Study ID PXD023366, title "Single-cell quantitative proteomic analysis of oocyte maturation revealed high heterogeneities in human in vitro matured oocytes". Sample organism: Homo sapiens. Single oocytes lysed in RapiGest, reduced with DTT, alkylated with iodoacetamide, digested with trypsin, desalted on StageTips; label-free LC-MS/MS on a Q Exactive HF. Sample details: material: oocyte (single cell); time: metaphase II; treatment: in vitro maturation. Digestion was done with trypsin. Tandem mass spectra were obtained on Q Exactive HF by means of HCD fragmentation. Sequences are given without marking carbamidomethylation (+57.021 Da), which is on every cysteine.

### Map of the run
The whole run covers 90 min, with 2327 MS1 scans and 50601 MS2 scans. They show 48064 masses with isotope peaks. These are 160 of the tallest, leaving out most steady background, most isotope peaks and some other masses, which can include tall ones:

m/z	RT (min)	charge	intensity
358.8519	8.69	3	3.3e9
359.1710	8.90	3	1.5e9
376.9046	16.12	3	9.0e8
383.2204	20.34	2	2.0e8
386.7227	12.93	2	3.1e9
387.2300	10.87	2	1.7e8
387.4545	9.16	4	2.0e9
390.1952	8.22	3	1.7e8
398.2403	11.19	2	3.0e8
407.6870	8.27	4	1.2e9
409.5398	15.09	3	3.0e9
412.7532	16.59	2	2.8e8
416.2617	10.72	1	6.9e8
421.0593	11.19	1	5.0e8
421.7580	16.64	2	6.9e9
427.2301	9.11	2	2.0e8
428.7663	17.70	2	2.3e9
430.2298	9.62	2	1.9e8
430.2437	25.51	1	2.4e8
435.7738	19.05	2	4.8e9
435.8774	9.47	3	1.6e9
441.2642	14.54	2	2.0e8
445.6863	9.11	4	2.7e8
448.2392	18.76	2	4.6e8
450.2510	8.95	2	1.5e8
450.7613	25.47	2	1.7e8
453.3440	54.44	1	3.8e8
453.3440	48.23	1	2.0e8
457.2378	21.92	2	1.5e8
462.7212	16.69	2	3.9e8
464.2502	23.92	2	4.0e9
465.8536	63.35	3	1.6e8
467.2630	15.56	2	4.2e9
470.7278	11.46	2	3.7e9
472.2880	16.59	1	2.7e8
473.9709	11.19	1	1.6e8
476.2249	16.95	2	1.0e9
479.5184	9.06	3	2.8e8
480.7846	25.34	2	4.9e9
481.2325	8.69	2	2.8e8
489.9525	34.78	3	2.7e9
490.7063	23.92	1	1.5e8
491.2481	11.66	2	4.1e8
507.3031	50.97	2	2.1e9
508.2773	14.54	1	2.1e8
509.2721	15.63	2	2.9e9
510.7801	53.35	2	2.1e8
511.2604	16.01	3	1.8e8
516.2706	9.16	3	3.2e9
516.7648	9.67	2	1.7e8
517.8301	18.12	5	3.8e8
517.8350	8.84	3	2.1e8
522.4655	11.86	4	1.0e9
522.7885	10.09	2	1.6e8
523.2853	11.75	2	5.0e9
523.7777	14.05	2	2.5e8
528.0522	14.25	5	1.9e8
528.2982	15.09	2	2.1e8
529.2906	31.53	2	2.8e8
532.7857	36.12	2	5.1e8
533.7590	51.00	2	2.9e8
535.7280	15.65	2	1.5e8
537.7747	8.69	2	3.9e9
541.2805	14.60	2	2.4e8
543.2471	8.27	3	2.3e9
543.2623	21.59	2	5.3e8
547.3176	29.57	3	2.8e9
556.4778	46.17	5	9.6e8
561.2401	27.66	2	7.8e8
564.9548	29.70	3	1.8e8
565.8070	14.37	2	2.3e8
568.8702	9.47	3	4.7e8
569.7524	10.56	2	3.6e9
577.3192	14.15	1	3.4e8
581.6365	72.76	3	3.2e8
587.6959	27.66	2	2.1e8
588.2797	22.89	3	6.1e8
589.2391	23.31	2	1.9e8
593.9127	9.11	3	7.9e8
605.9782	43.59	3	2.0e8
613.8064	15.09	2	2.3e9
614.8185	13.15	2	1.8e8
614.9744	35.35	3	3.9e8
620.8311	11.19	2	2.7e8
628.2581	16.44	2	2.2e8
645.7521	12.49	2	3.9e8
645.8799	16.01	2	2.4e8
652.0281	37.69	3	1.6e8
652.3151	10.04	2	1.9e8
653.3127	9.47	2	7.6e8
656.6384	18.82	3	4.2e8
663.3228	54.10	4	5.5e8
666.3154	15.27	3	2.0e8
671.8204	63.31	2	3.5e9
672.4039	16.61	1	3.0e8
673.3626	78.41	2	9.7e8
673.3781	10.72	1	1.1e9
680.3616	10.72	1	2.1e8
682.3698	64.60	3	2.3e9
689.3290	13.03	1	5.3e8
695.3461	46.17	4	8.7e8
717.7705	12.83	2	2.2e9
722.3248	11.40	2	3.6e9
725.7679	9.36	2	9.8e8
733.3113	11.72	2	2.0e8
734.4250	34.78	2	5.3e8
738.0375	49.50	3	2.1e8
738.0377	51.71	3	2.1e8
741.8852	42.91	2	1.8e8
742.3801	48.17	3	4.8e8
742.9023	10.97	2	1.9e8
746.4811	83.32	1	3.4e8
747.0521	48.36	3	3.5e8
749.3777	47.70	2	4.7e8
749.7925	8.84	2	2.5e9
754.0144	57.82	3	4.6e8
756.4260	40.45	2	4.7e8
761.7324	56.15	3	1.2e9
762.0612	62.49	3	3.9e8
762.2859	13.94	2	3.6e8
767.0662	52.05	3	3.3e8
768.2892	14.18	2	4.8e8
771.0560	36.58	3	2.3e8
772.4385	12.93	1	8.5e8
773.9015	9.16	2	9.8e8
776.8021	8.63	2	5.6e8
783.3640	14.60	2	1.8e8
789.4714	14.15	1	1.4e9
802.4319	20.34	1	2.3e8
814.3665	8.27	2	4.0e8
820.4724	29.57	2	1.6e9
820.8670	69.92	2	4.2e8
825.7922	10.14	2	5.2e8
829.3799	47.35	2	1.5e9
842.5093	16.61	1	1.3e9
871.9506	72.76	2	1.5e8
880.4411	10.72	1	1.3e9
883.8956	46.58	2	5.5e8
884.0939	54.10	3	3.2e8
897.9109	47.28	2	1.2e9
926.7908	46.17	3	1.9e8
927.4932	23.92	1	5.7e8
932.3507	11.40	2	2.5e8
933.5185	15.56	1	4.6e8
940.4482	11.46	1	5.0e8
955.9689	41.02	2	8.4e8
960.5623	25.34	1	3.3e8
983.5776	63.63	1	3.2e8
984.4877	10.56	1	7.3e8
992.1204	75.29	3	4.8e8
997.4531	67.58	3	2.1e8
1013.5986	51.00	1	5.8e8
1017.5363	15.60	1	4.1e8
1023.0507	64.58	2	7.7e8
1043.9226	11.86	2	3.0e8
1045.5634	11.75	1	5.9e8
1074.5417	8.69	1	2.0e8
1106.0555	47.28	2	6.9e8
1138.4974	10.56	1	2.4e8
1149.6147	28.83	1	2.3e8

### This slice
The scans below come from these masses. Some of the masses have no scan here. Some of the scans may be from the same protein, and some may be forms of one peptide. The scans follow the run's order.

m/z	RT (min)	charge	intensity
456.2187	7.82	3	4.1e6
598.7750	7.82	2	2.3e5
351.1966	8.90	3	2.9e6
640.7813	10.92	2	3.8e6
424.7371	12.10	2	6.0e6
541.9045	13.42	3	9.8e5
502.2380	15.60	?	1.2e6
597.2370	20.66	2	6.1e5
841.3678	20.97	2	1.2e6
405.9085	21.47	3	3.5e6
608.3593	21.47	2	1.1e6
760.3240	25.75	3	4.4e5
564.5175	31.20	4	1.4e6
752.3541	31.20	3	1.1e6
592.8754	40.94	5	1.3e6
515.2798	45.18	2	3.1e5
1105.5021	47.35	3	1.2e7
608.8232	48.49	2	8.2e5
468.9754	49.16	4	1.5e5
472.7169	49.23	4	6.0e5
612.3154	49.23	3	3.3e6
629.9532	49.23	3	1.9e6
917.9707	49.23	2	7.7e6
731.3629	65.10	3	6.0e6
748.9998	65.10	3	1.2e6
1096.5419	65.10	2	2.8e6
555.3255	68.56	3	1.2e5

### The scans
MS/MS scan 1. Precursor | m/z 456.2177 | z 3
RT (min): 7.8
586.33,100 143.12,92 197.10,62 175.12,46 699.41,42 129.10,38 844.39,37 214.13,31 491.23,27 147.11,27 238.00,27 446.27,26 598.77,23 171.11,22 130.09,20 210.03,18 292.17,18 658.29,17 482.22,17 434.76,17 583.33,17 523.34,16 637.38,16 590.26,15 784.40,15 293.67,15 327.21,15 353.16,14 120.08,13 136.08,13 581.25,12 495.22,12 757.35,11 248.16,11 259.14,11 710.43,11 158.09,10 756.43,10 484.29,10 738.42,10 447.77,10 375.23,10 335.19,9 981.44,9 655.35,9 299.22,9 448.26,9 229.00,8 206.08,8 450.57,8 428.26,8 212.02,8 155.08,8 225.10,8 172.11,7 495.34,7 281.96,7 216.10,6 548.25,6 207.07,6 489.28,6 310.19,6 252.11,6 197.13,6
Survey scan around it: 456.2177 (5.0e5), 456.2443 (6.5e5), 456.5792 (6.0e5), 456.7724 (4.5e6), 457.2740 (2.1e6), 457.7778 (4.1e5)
Call: AVTNHSVYCSTK
Reliability: 99%
Annotated peaks: 147.11 -> y1, 248.16 -> y2, 335.19 -> y3, 495.22 -> y4, 658.29 -> y5, 757.35 -> y6, 844.39 -> y7, 981.44 -> y8, 491.23 -> y8++, 548.25 -> y9++, 598.77 -> y10++, 171.11 -> b2, 129.10 -> y1-H2O, 130.09 -> y1-NH3, 482.22 -> y8-H2O++, 590.26 -> y10-NH3++, 143.12 -> a2, 353.16 -> internal-TNH, 136.08 -> immonium Y
Looks chimeric with: GRIPVNTR (2+), giving 175.12 -> y1, 214.13 -> b2, 327.21 -> b3, 489.28 -> y4, 523.34 -> b5, 586.33 -> y5, 637.38 -> b6, 699.41 -> y6, 738.42 -> b7

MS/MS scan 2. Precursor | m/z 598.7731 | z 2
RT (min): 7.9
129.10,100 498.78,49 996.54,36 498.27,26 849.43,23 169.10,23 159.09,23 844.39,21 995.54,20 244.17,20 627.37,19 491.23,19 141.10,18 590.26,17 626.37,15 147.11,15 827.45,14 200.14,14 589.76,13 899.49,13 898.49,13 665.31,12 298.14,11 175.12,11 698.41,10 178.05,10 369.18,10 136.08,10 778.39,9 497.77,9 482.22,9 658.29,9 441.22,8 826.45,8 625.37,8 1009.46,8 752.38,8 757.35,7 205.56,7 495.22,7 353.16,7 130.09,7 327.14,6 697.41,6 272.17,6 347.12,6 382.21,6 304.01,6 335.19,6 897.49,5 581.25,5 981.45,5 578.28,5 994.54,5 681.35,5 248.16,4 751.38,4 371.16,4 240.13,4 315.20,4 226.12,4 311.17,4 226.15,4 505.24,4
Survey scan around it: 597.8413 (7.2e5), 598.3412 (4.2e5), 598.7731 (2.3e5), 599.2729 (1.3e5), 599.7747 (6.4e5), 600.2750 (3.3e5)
Relative to scan 1, the neutral mass is about 170.10 Da lighter. The two peak together, so the shorter may have broken off the longer in the ion source. The peaks in common include scan 1's y2, y3, y4, y5, y6, y7, y8 and y8++.
Call: TNHSVYCSTK
Reliability: 99%
Annotated peaks: 147.11 -> y1, 248.16 -> y2, 335.19 -> y3, 495.22 -> y4, 658.29 -> y5, 757.35 -> y6, 844.39 -> y7, 981.45 -> y8, 491.23 -> y8++, 353.16 -> b3, 129.10 -> y1-H2O, 130.09 -> y1-NH3, 482.22 -> y8-H2O++, 589.76 -> parent-H2O++, 590.26 -> parent-NH3++, 136.08 -> immonium Y

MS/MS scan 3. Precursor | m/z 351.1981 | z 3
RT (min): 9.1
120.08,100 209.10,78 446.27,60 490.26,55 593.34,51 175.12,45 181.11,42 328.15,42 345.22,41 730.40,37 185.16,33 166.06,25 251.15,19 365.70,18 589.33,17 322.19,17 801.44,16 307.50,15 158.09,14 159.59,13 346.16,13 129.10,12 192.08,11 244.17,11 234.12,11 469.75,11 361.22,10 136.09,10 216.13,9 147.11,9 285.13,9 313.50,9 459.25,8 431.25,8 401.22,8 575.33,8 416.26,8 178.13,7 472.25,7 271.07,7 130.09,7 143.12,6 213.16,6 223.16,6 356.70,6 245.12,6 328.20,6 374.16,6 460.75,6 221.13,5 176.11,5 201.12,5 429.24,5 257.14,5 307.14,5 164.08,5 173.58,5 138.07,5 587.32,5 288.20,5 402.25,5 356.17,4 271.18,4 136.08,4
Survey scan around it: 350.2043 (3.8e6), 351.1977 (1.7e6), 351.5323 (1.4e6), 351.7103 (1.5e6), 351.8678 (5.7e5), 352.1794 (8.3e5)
Call: IHAHFTGLR
Reliability: 99%
Annotated peaks: 175.12 -> y1, 288.20 -> y2, 345.22 -> y3, 446.27 -> y4, 593.34 -> y5, 730.40 -> y6, 365.70 -> y6++, 801.44 -> y7, 401.22 -> y7++, 469.75 -> y8++, 313.50 -> y8+++, 251.15 -> b2, 322.19 -> b3, 459.25 -> b4, 158.09 -> y1-NH3, 271.18 -> y2-NH3, 328.20 -> y3-NH3, 429.24 -> y4-NH3, 575.33 -> y5-H2O, 356.70 -> y6-H2O++, 460.75 -> y8-H2O++, 223.16 -> a2, 431.25 -> a4, 181.11 -> internal-HA-CO, 209.10 -> internal-HA, 257.14 -> internal-HF-CO, 285.13 -> internal-HF, 346.16 -> internal-HAH, 356.17 -> internal-AHF, 120.08 -> immonium F

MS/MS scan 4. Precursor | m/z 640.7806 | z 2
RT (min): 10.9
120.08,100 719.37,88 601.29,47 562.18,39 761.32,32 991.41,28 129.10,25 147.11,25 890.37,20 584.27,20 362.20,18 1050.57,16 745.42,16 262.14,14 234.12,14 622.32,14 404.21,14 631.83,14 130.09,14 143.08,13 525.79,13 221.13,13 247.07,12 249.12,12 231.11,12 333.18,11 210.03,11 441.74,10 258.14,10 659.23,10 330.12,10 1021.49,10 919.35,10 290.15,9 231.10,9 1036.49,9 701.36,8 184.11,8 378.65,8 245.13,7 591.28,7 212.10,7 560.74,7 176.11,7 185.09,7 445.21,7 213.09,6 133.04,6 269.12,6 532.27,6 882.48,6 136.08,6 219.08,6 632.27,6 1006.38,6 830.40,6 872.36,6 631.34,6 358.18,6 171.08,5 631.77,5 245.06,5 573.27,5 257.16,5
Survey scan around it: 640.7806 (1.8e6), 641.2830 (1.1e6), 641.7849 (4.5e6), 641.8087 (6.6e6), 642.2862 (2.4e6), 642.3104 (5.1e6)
Call: M[+15.9949]D[-18.0106]STEPPYSQK
Reliability: 85%
Annotated peaks: 147.11 -> y1, 362.20 -> y3, 622.32 -> y5, 719.37 -> y6, 1036.49 -> y9, 245.06 -> b2, 562.18 -> b5, 659.23 -> b6, 919.35 -> b8, 1006.38 -> b9, 129.10 -> y1-H2O, 130.09 -> y1-NH3, 257.16 -> y2-H2O, 258.14 -> y2-NH3, 701.36 -> y6-H2O, 830.40 -> y7-H2O, 631.77 -> parent-H2O++, 632.27 -> parent-NH3++, 358.18 -> internal-PPY, 445.21 -> internal-PPYS, 573.27 -> internal-PPYSQ, 136.08 -> immonium Y

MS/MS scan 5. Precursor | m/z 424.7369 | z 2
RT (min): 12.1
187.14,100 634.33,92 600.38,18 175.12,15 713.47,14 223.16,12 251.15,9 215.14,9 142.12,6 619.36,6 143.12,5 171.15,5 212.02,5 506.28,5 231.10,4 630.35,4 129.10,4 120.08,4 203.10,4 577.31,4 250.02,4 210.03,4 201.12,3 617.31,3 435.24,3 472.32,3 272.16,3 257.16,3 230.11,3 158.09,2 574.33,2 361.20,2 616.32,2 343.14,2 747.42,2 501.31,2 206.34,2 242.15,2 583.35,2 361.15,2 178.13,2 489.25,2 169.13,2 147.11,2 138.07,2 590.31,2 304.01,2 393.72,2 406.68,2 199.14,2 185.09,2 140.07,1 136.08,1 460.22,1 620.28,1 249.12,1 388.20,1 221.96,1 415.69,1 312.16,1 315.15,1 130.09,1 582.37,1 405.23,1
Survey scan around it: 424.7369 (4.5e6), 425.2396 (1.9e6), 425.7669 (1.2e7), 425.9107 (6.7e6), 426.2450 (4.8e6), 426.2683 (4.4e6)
Call: TIGATMVR
Reliability: 99%
Annotated peaks: 175.12 -> y1, 405.23 -> y3, 506.28 -> y4, 577.31 -> y5, 634.33 -> y6, 747.42 -> y7, 215.14 -> b2, 272.16 -> b3, 158.09 -> y1-NH3, 257.16 -> y2-NH3, 388.20 -> y3-NH3, 489.25 -> y4-NH3, 616.32 -> y6-H2O, 617.31 -> y6-NH3, 187.14 -> a2, 230.11 -> internal-GAT, 242.15 -> internal-IGA, 361.15 -> internal-GATM

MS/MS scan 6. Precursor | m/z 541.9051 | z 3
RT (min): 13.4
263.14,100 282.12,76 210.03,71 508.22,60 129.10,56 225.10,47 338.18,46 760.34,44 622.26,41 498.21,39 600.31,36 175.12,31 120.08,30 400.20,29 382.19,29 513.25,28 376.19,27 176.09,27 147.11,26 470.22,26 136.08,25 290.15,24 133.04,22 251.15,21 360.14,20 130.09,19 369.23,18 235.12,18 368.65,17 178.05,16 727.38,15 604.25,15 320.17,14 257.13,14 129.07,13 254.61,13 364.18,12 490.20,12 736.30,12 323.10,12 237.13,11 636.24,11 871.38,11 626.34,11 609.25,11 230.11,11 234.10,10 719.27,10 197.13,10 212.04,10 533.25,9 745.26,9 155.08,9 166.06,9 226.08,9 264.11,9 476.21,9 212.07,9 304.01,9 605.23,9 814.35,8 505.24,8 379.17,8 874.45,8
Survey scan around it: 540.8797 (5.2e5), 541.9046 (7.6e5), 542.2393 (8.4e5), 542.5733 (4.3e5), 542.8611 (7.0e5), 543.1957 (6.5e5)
Call: HSGPENNQCSLHPF
Reliability: 99%
Annotated peaks: 263.14 -> y2, 400.20 -> y3, 600.31 -> y5, 760.34 -> y6, 225.10 -> b2, 282.12 -> b3, 379.17 -> b4, 508.22 -> b5, 254.61 -> b5++, 622.26 -> b6, 736.30 -> b7, 368.65 -> b7++, 382.19 -> y3-H2O, 871.38 -> y7-NH3, 264.11 -> b3-H2O, 490.20 -> b5-H2O, 604.25 -> b6-H2O, 605.23 -> b6-NH3, 719.27 -> b7-NH3, 360.14 -> b7-NH3++, 155.08 -> internal-GP, 235.12 -> internal-HP, 251.15 -> internal-LH, 320.17 -> internal-SLH-H2O, 338.18 -> internal-SLH, 498.21 -> internal-CSLH, 120.08 -> immonium F, 133.04 -> immonium C(cam)

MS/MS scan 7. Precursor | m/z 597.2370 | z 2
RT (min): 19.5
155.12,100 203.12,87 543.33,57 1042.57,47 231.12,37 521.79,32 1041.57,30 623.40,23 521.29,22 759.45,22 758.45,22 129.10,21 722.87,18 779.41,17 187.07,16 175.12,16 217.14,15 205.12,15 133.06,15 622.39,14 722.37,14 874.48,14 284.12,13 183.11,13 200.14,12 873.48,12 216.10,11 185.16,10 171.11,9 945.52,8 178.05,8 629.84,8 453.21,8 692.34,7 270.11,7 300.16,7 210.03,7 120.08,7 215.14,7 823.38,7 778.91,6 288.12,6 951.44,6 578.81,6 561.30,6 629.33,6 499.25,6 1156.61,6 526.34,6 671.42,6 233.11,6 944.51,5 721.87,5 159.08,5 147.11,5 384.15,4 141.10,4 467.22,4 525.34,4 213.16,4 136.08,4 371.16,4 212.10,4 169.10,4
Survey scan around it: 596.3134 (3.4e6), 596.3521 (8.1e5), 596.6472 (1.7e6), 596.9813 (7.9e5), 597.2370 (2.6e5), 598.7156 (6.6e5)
Call: none found
Seems to contain ions of: VMLGETNPADSKPGTIR (3+), giving 175.12 -> y1, 231.12 -> b2, 543.33 -> y5, 671.42 -> y6, 758.45 -> y7, 873.48 -> y8, 944.51 -> y9, 1041.57 -> y10

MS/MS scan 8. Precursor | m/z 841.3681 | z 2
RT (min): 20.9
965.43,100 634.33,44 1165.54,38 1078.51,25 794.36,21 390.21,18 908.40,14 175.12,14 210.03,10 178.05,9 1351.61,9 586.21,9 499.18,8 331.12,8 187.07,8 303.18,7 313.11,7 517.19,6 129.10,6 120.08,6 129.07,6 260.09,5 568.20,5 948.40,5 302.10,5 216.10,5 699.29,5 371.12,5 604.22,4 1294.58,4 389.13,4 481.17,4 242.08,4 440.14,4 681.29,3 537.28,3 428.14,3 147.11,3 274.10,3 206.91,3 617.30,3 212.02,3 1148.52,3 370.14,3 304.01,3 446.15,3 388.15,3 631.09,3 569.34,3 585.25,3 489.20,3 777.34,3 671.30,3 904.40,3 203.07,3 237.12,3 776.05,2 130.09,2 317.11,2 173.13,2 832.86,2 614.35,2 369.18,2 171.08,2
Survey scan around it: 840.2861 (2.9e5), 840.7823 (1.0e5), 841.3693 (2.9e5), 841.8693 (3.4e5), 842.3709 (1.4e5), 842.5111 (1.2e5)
Call: AGSDGESIGNCPFSQR
Reliability: 99%
Annotated peaks: 175.12 -> y1, 303.18 -> y2, 390.21 -> y3, 537.28 -> y4, 634.33 -> y5, 794.36 -> y6, 908.40 -> y7, 965.43 -> y8, 1078.51 -> y9, 1165.54 -> y10, 1294.58 -> y11, 1351.61 -> y12, 777.34 -> y14++, 129.07 -> b2, 216.10 -> b3, 331.12 -> b4, 388.15 -> b5, 517.19 -> b6, 604.22 -> b7, 617.30 -> y5-NH3, 948.40 -> y8-NH3, 1148.52 -> y10-NH3, 313.11 -> b4-H2O, 370.14 -> b5-H2O, 499.18 -> b6-H2O, 586.21 -> b7-H2O, 699.29 -> b8-H2O, 489.20 -> a6, 832.86 -> parent-NH3++, 187.07 -> internal-GE, 203.07 -> internal-SD, 242.08 -> internal-GSD-H2O, 260.09 -> internal-GSD, 274.10 -> internal-GES, 302.10 -> internal-DGE, 317.11 -> internal-GSDG, 389.13 -> internal-SDGE, 120.08 -> immonium F

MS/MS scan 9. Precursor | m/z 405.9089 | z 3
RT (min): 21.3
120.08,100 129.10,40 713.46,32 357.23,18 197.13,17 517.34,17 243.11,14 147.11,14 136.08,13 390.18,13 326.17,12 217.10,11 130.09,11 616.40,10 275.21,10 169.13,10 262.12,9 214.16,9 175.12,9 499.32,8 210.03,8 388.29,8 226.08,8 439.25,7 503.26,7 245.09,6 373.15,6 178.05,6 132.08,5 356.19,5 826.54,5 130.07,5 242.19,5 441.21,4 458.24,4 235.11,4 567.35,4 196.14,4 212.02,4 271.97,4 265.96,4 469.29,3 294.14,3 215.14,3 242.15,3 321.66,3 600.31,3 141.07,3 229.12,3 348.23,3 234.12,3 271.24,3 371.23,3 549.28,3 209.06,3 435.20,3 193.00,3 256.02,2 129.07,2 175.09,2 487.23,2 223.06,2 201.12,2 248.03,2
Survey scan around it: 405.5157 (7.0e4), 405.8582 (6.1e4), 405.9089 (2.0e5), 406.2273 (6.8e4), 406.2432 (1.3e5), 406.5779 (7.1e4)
Call: FNQLPVELKK
Reliability: 99%
Annotated peaks: 147.11 -> y1, 275.21 -> y2, 388.29 -> y3, 517.34 -> y4, 616.40 -> y5, 713.46 -> y6, 357.23 -> y6++, 826.54 -> y7, 262.12 -> b2, 390.18 -> b3, 503.26 -> b4, 600.31 -> b5, 129.10 -> y1-H2O, 130.09 -> y1-NH3, 499.32 -> y4-H2O, 348.23 -> y6-H2O++, 469.29 -> y8-NH3++, 245.09 -> b2-NH3, 373.15 -> b3-NH3, 234.12 -> a2, 169.13 -> internal-PV-CO, 197.13 -> internal-PV, 201.12 -> internal-VE-CO, 214.16 -> internal-QL-CO, 229.12 -> internal-VE, 242.15 -> internal-QL, 242.19 -> internal-LK, 243.11 -> internal-NQ, 326.17 -> internal-PVE, 356.19 -> internal-NQL, 371.23 -> internal-ELK, 439.25 -> internal-LPVE, 567.35 -> internal-PVELK, 120.08 -> immonium F

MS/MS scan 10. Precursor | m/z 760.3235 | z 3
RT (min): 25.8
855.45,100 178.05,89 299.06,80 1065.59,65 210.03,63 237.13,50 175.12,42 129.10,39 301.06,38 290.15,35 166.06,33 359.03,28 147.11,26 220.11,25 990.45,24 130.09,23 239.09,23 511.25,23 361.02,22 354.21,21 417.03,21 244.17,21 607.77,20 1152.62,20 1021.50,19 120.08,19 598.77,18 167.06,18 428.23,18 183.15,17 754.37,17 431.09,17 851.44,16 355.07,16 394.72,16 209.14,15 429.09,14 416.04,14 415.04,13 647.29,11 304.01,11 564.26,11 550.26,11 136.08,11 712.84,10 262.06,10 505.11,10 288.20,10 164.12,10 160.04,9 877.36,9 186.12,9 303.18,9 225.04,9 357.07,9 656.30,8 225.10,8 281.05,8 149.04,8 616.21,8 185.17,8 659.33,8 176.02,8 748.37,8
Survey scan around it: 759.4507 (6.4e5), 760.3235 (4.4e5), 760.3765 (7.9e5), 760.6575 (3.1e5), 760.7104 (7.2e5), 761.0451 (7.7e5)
Call: no reliable match

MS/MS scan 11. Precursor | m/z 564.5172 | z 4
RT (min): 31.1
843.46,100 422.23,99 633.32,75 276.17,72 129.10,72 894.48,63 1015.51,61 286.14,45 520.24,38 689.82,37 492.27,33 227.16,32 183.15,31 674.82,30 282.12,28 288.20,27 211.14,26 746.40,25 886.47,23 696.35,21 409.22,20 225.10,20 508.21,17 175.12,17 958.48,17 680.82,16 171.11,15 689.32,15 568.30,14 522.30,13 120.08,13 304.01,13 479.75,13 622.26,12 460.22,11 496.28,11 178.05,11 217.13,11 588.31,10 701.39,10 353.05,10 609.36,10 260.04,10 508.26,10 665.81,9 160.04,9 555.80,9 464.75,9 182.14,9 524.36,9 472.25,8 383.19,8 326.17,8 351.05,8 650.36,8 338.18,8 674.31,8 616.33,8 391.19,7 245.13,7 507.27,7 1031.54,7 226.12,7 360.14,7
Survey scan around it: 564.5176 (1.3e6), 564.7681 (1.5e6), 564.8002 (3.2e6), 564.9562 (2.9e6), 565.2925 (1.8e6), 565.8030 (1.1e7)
Compared with scan 6, this peptide measures about 631.35 Da heavier. Shared peaks include that scan's b2, b3, b5 and b6. Shifted by that mass: that scan's y2 to 894.48 (y7 here), y3 to 1031.54 (y8 here).
Call: HSGPENNQCSLHPFQISFR
Reliability: 99%
Annotated peaks: 175.12 -> y1, 409.22 -> y3, 522.30 -> y4, 650.36 -> y5, 894.48 -> y7, 1031.54 -> y8, 616.33 -> y10++, 696.35 -> y11++, 225.10 -> b2, 282.12 -> b3, 508.21 -> b5, 622.26 -> b6, 507.27 -> y8-H2O++, 360.14 -> b7-NH3++, 120.08 -> immonium F
Looks chimeric with: IGDPLLEDTR (2+), giving 171.11 -> b2, 276.17 -> y2, 286.14 -> b3, 383.19 -> b4, 391.19 -> y3, 496.28 -> b5, 520.24 -> y4, 609.36 -> b6, 633.32 -> y5, 746.40 -> y6, 843.46 -> y7, 958.48 -> y8, 1015.51 -> y9

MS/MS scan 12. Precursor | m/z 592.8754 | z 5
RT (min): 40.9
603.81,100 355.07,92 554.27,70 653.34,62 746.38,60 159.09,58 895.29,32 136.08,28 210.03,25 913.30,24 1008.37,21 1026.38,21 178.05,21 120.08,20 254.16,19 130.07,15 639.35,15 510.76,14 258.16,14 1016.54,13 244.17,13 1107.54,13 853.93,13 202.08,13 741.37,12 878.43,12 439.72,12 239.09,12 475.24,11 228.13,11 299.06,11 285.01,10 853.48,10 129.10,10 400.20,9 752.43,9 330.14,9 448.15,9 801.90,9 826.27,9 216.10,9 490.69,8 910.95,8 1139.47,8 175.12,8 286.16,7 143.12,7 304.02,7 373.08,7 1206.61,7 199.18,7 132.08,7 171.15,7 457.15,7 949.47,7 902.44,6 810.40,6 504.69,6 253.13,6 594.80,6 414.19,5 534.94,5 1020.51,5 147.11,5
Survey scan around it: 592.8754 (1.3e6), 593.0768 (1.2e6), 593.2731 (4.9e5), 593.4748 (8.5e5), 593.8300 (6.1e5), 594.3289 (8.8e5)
Call: VMETSAQSSGDHQEQHVSVQEM[+15.9949]QELK picked at isotope +2
Reliability: 35%
Annotated peaks: 147.11 -> y1, 1020.51 -> y8, 510.76 -> y8++, 1107.54 -> y9, 554.27 -> y9++, 1206.61 -> y10, 603.81 -> y10++, 129.10 -> y1-H2O, 594.80 -> y10-H2O++

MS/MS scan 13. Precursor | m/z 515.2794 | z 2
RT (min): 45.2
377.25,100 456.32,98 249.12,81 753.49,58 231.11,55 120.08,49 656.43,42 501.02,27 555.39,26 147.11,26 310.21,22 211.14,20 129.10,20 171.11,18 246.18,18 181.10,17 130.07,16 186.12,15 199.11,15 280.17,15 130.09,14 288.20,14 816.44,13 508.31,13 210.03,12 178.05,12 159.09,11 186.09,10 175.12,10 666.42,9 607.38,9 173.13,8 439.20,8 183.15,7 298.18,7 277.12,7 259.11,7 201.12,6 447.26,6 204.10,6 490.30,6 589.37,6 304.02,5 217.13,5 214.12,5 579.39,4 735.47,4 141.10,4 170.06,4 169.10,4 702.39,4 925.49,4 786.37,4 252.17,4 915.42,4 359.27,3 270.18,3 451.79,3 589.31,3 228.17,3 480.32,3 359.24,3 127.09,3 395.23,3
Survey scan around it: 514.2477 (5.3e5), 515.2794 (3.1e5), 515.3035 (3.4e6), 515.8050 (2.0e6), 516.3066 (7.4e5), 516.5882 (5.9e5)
Call: NVNLWDLR
Reliability: 90%
Annotated peaks: 175.12 -> y1, 288.20 -> y2, 589.31 -> y4, 702.39 -> y5, 816.44 -> y6, 214.12 -> b2, 186.12 -> a2, 159.09 -> immonium W

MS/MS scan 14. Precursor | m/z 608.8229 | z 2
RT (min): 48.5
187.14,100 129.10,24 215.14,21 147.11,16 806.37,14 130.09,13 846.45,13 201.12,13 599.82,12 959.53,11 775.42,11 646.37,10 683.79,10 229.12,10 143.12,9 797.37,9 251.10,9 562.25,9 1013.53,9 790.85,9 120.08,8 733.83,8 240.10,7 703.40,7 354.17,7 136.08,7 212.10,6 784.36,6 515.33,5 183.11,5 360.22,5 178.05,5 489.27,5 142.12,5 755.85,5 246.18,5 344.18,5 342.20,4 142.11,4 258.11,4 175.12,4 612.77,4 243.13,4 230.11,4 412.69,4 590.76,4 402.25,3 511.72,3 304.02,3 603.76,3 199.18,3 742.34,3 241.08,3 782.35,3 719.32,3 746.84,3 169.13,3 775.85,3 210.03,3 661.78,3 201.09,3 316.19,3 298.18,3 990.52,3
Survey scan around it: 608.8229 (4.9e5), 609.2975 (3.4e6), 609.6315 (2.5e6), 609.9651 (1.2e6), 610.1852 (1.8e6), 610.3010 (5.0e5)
Call: QELAEMLNLR
Reliability: 99%
Annotated peaks: 175.12 -> y1, 402.25 -> y3, 515.33 -> y4, 646.37 -> y5, 775.42 -> y6, 846.45 -> y7, 959.53 -> y8, 258.11 -> b2, 240.10 -> b2-H2O, 241.08 -> b2-NH3, 354.17 -> b3-NH3, 230.11 -> a2, 599.82 -> parent-H2O++

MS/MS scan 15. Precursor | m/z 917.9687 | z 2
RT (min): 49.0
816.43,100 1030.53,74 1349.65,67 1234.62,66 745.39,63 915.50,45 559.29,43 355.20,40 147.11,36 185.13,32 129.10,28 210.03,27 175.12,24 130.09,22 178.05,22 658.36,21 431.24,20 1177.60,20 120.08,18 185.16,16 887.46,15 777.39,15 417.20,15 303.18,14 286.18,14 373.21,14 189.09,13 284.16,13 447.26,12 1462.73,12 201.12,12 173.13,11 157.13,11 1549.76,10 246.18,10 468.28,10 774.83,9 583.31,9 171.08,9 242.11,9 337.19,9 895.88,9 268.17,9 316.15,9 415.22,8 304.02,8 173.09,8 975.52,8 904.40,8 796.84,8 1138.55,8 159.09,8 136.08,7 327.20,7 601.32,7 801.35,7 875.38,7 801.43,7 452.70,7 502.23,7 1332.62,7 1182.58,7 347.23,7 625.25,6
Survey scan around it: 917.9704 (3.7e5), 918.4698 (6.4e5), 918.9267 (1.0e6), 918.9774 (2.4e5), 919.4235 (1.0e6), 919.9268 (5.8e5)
Call: IATSLDGFDVASVQQQR
Reliability: 99%
Annotated peaks: 175.12 -> y1, 303.18 -> y2, 431.24 -> y3, 559.29 -> y4, 658.36 -> y5, 745.39 -> y6, 816.43 -> y7, 915.50 -> y8, 1030.53 -> y9, 1177.60 -> y10, 1234.62 -> y11, 1349.65 -> y12, 1462.73 -> y13, 1549.76 -> y14, 185.13 -> b2, 286.18 -> b3, 373.21 -> b4, 601.32 -> b6, 1332.62 -> y12-NH3, 268.17 -> b3-H2O, 355.20 -> b4-H2O, 468.28 -> b5-H2O, 583.31 -> b6-H2O, 157.13 -> a2, 171.08 -> internal-TS-H2O, 173.09 -> internal-AT, 173.13 -> internal-SL-CO, 189.09 -> internal-TS, 201.12 -> internal-SL, 316.15 -> internal-SLD, 417.20 -> internal-TSLD, 120.08 -> immonium F

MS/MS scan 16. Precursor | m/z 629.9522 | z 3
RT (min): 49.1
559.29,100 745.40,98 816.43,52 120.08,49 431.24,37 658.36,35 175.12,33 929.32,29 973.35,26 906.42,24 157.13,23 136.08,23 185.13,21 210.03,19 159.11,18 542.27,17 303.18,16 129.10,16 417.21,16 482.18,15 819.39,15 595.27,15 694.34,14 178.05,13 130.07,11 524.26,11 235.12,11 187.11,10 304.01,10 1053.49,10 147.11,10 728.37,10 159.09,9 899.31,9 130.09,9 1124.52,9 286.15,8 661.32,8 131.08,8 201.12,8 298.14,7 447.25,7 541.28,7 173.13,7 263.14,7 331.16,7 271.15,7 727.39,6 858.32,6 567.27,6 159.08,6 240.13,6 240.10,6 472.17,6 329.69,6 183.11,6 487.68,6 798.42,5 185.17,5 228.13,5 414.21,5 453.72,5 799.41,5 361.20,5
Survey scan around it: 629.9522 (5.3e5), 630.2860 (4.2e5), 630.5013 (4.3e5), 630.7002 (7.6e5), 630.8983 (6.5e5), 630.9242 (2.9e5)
Relative to scan 15, the neutral mass is about 52.91 Da heavier. Recurring here: that scan's b2, y1, y2, y3, y4, y5, y6 and y7.
Call: IATSLDGFDVASVQQQR with an iron(III) ion in place of three protons (+52.911 Da); the site is not settled
Reliability: 90%
Annotated peaks: 175.12 -> y1, 303.18 -> y2, 431.24 -> y3, 559.29 -> y4, 658.36 -> y5, 329.69 -> y5++, 745.40 -> y6, 816.43 -> y7, 185.13 -> b2, 858.32 -> b8, 973.35 -> b9, 286.15 -> y2-NH3, 414.21 -> y3-NH3, 541.28 -> y4-H2O, 542.27 -> y4-NH3, 727.39 -> y6-H2O, 728.37 -> y6-NH3, 798.42 -> y7-H2O, 157.13 -> a2, 131.08 -> internal-AS-CO, 159.08 -> internal-AS, 159.11 -> internal-SV-CO, 173.13 -> internal-SL-CO, 183.11 -> internal-SL-H2O, 187.11 -> internal-SV, 201.12 -> internal-SL, 228.13 -> internal-VQ, 120.08 -> immonium F

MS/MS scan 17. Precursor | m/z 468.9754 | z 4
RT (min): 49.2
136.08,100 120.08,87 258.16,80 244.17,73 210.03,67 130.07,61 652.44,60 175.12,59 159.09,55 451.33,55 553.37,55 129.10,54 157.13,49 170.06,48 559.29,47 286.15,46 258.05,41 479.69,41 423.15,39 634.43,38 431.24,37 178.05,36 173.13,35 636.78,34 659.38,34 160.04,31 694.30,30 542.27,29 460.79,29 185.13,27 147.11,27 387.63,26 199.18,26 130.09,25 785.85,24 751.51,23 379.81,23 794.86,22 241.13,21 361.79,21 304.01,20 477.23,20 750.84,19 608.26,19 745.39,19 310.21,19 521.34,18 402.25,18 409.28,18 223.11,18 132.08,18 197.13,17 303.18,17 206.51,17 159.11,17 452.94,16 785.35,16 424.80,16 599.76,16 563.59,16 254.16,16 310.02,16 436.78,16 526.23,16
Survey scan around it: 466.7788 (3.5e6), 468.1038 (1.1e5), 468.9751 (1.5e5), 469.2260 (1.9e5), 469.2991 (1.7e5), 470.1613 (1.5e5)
Compared with scan 15, this peptide measures about 37.95 Da heavier. Shared peaks include scan 15's b2, y1, y2, y3, y4 and y6.
Call: IATSLDGFDVASVQQQR, carrying a calcium ion in place of two protons (+37.947 Da) at an undetermined site
Reliability: 90%
Annotated peaks: 175.12 -> y1, 303.18 -> y2, 431.24 -> y3, 559.29 -> y4, 745.39 -> y6, 636.78 -> y11++, 694.30 -> y12++, 750.84 -> y13++, 185.13 -> b2, 286.15 -> y2-NH3, 542.27 -> y4-NH3, 526.23 -> y9-NH3++, 599.76 -> y10-NH3++, 785.35 -> y14-H2O++, 785.85 -> y14-NH3++, 157.13 -> a2, 120.08 -> immonium F

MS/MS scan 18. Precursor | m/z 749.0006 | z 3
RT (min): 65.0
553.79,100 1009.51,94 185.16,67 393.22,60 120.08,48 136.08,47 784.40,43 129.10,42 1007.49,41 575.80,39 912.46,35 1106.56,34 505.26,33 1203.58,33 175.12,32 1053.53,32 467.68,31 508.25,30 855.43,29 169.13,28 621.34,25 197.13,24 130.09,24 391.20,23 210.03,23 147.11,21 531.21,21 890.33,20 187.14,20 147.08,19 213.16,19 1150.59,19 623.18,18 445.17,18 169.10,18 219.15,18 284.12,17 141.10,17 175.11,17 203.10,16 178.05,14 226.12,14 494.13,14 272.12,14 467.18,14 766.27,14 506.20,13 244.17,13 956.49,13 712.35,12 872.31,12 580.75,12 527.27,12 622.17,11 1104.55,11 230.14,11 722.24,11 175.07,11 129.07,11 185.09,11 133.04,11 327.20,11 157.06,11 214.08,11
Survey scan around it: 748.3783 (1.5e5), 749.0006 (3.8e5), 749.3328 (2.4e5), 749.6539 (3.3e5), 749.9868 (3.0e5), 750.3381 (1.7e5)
Call: VPADTEVVCAPPTAYIDFAR, carrying an iron(III) ion in place of three protons (+52.911 Da) at an undetermined site
Reliability: 90%
Annotated peaks: 175.12 -> y1, 393.22 -> y3, 508.25 -> y4, 621.34 -> y5, 784.40 -> y6, 855.43 -> y7, 956.49 -> y8, 1053.53 -> y9, 527.27 -> y9++, 1150.59 -> y10, 575.80 -> y10++, 197.13 -> b2, 169.13 -> a2, 284.12 -> internal-PAD, 120.08 -> immonium F, 133.04 -> immonium C(cam), 136.08 -> immonium Y

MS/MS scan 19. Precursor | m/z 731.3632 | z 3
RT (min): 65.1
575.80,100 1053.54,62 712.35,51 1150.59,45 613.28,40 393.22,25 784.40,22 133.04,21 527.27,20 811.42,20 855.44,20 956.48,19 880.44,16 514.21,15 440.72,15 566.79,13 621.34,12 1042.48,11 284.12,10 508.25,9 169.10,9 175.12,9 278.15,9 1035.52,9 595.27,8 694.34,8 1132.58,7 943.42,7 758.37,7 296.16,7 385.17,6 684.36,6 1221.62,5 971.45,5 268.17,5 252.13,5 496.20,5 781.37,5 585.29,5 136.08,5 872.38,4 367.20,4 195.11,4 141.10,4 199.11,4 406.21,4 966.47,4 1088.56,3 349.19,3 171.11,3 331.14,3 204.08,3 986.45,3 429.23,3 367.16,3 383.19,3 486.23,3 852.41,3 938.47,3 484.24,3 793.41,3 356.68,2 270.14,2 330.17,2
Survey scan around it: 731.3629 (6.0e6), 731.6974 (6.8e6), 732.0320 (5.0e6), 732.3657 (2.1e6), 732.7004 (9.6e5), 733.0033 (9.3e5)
Relative to scan 18, the neutral mass is about 52.91 Da lighter. The peaks in common include that scan's y5, y6, y7, y8, y9, y9++, y10 and y10++.
Call: VPADTEVVCAPPTAYIDFAR
Reliability: 95%
Annotated peaks: 175.12 -> y1, 393.22 -> y3, 508.25 -> y4, 621.34 -> y5, 784.40 -> y6, 855.44 -> y7, 956.48 -> y8, 1053.54 -> y9, 527.27 -> y9++, 1150.59 -> y10, 575.80 -> y10++, 1221.62 -> y11, 268.17 -> b3, 383.19 -> b4, 484.24 -> b5, 613.28 -> b6, 712.35 -> b7, 811.42 -> b8, 971.45 -> b9, 1042.48 -> b10, 938.47 -> y8-H2O, 1035.52 -> y9-H2O, 1132.58 -> y10-H2O, 566.79 -> y10-H2O++, 595.27 -> b6-H2O, 694.34 -> b7-H2O, 793.41 -> b8-H2O, 585.29 -> a6, 684.36 -> a7, 141.10 -> internal-PA-CO, 169.10 -> internal-PA, 171.11 -> internal-PT-CO, 195.11 -> internal-PP, 199.11 -> internal-PT, 252.13 -> internal-PTA-H2O, 270.14 -> internal-PTA, 278.15 -> internal-PPT-H2O, 284.12 -> internal-PAD, 296.16 -> internal-PPT, 330.17 -> internal-TEV, 331.14 -> internal-VCA, 367.20 -> internal-APPT, 385.17 -> internal-PADT, 429.23 -> internal-TEVV, 514.21 -> internal-PADTE, 133.04 -> immonium C(cam), 136.08 -> immonium Y

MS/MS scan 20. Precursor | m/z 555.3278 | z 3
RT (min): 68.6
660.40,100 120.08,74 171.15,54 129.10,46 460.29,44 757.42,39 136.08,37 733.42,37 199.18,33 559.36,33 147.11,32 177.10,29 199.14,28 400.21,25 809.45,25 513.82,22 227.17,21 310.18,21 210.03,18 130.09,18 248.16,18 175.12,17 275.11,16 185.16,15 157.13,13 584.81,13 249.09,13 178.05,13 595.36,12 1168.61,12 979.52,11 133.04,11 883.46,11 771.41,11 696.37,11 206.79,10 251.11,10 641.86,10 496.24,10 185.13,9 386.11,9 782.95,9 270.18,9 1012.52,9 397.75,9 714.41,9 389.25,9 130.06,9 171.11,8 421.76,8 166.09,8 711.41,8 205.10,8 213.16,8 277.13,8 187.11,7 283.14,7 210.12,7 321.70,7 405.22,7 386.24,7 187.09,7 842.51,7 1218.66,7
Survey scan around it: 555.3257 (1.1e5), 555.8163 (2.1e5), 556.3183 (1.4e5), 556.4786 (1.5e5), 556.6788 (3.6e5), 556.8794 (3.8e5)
Call: VVALIGVATAADTLVTK with a sodium ion in place of a proton (+21.982 Da); the site is not settled
Reliability: 40%
Annotated peaks: 147.11 -> y1, 248.16 -> y2, 1012.52 -> y10, 1168.61 -> y12, 584.81 -> y12++, 733.42 -> y15++, 782.95 -> y16++, 199.14 -> b2, 270.18 -> b3, 129.10 -> y1-H2O, 130.09 -> y1-NH3, 171.15 -> a2

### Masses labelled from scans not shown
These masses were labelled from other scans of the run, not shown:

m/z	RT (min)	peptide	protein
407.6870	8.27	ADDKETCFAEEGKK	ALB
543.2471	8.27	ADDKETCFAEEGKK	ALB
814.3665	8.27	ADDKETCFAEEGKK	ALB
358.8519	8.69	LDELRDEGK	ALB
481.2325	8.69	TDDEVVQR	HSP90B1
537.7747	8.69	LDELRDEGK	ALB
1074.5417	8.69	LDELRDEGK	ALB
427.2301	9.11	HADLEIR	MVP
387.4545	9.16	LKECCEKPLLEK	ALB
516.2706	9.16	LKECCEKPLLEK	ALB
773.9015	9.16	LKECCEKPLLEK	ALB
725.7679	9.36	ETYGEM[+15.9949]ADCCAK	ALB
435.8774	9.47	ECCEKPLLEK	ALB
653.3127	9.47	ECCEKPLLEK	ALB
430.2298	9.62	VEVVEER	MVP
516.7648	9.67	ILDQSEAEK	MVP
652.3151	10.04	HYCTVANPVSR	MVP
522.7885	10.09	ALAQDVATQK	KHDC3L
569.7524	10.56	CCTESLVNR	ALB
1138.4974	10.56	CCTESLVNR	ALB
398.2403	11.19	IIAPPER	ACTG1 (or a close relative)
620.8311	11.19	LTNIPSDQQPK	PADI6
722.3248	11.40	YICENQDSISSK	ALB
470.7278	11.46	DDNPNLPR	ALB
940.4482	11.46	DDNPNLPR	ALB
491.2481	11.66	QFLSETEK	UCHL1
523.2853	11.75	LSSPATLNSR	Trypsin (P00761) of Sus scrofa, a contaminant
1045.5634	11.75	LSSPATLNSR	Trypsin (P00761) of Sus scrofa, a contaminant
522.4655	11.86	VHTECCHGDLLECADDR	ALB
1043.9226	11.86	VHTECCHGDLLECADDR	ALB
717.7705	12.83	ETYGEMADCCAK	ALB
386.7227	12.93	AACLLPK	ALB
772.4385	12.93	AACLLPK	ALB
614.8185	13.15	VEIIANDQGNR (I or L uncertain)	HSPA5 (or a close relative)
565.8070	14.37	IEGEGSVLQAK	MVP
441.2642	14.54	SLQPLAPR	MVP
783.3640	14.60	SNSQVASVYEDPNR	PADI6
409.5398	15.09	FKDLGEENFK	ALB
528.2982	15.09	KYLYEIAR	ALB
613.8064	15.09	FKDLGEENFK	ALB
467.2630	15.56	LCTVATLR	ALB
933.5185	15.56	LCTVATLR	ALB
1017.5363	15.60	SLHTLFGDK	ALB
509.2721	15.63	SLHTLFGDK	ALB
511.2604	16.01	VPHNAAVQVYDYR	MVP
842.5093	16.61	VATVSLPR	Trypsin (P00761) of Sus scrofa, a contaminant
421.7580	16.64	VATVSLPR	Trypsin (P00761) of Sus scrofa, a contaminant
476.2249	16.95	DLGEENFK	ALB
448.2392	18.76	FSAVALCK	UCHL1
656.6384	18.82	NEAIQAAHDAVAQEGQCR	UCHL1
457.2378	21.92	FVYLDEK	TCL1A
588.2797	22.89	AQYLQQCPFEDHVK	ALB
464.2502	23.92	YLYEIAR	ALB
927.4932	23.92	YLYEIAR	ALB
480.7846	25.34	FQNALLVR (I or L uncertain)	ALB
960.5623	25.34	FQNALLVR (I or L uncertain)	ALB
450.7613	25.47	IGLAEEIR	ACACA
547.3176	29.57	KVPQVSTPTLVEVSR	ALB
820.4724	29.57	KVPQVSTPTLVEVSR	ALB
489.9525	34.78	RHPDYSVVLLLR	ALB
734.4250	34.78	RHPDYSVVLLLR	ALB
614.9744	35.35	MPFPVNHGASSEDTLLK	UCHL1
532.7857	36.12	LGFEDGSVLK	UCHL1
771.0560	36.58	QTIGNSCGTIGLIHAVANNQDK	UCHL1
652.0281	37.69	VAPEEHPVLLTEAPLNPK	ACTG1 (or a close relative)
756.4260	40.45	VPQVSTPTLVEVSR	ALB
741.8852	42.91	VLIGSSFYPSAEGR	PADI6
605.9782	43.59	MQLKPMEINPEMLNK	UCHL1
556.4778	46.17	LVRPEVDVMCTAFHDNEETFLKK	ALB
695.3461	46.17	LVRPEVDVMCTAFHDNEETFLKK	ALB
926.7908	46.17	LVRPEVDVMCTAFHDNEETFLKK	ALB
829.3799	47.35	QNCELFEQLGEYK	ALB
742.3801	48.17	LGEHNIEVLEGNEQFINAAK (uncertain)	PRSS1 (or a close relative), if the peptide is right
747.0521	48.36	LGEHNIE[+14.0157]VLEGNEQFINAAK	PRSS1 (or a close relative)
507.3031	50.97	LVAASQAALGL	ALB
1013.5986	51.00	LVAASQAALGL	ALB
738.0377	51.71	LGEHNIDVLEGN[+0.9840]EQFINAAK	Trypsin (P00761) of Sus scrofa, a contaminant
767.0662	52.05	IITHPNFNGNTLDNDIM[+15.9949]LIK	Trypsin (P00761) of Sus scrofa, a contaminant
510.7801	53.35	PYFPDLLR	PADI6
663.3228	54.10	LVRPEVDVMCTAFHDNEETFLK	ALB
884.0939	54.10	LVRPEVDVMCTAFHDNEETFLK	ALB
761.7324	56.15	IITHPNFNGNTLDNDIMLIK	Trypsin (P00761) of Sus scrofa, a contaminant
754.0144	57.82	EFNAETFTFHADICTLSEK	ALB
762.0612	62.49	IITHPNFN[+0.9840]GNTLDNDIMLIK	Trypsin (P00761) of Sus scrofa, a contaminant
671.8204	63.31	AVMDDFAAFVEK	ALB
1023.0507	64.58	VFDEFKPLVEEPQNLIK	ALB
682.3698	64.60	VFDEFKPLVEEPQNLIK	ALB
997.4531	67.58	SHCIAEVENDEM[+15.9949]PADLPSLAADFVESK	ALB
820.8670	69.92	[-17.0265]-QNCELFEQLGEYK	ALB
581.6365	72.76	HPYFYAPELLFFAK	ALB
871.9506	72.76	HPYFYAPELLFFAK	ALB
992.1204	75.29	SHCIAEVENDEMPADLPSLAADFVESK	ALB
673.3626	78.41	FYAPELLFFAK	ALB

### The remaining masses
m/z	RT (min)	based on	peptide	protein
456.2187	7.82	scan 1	AVTNHSVYCSTK	DCXR
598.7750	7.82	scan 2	TNHSVYCSTK	DCXR
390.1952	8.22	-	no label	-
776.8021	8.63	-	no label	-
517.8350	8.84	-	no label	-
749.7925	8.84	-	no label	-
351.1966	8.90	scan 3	IHAHFTGLR	BSCL2
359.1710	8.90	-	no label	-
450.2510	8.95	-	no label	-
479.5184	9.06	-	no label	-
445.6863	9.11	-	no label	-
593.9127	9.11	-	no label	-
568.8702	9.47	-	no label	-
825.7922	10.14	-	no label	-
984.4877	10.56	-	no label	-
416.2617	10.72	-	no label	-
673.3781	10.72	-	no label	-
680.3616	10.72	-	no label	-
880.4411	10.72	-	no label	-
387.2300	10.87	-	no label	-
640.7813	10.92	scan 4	M[+15.9949]D[-18.0106]STEPPYSQK	EEF1A1 (or a close relative)
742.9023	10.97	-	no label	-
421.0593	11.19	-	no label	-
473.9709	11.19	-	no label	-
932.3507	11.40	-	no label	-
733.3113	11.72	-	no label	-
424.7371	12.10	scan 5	TIGATMVR	BMP15
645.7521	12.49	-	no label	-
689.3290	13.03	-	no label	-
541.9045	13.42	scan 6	HSGPENNQCSLHPF	BMP15
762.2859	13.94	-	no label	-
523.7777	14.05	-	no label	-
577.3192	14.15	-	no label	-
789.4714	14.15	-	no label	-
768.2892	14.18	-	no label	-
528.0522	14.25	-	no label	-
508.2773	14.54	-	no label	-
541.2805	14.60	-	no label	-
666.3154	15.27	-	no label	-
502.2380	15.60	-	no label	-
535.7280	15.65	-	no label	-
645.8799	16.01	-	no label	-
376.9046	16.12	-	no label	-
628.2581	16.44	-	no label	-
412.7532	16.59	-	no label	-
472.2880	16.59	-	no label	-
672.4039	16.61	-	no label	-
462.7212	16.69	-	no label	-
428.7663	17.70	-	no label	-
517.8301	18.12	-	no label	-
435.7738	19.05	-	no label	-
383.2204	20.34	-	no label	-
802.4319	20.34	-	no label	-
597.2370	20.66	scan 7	no label	-
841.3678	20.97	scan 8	AGSDGESIGNCPFSQR	CLIC4
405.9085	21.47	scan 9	FNQLPVELKK	ABHD10
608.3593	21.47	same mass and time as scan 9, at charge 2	FNQLPVELKK	ABHD10
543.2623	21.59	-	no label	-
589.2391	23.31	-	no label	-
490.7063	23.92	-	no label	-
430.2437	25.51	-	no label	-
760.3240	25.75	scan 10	no label	-
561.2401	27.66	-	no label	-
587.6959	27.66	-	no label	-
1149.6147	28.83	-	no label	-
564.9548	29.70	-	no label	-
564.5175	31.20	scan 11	HSGPENNQCSLHPFQISFR	BMP15
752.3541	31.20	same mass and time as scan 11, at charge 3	HSGPENNQCSLHPFQISFR	BMP15
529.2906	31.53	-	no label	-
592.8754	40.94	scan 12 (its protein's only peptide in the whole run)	VMETSAQSSGDHQEQHVSVQEM[+15.9949]QELK picked at isotope +2 (only a guess)	TPR, if the peptide is right (rests on one peptide)
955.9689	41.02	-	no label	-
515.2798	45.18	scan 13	NVNLWDLR	FBXW9
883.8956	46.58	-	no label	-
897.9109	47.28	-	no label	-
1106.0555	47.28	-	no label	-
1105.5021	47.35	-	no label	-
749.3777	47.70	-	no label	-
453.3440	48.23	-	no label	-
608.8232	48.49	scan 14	QELAEMLNLR	TPRXL
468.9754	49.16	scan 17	IATSLDGFDVASVQQQR, carrying a calcium ion in place of two protons (+37.947 Da) at an undetermined site	PLIN3
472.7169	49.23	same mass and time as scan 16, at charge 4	IATSLDGFDVASVQQQR with an iron(III) ion in place of three protons (+52.911 Da); the site is not settled	PLIN3
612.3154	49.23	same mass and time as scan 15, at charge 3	IATSLDGFDVASVQQQR	PLIN3
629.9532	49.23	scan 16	IATSLDGFDVASVQQQR + an iron(III) ion in place of three protons (+52.911 Da) (site open)	PLIN3
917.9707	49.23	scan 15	IATSLDGFDVASVQQQR	PLIN3
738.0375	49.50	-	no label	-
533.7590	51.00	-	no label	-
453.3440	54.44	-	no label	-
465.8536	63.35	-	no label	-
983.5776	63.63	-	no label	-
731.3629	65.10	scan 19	VPADTEVVCAPPTAYIDFAR	TPI1
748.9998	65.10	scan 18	VPADTEVVCAPPTAYIDFAR, carrying an iron(III) ion in place of three protons (+52.911 Da) at an undetermined site	TPI1
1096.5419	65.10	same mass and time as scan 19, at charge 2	VPADTEVVCAPPTAYIDFAR	TPI1
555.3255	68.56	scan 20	VVALIGVATAADTLVTK with a sodium ion in place of a proton (+21.982 Da); the site is not settled (only a guess)	ABHD10, if the peptide is right
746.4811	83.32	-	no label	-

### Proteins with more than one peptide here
- Scans 1 and 2: 2 peptides of L-xylulose reductase (DCXR, Q7Z4W1). These scans cover residues 142-153 of its 244 residues.
- Scans 5, 6 and 11: 3 peptides of Bone morphogenetic protein 15 (BMP15, O95972). These scans cover residues 89-96 and 283-301 of its 392 residues.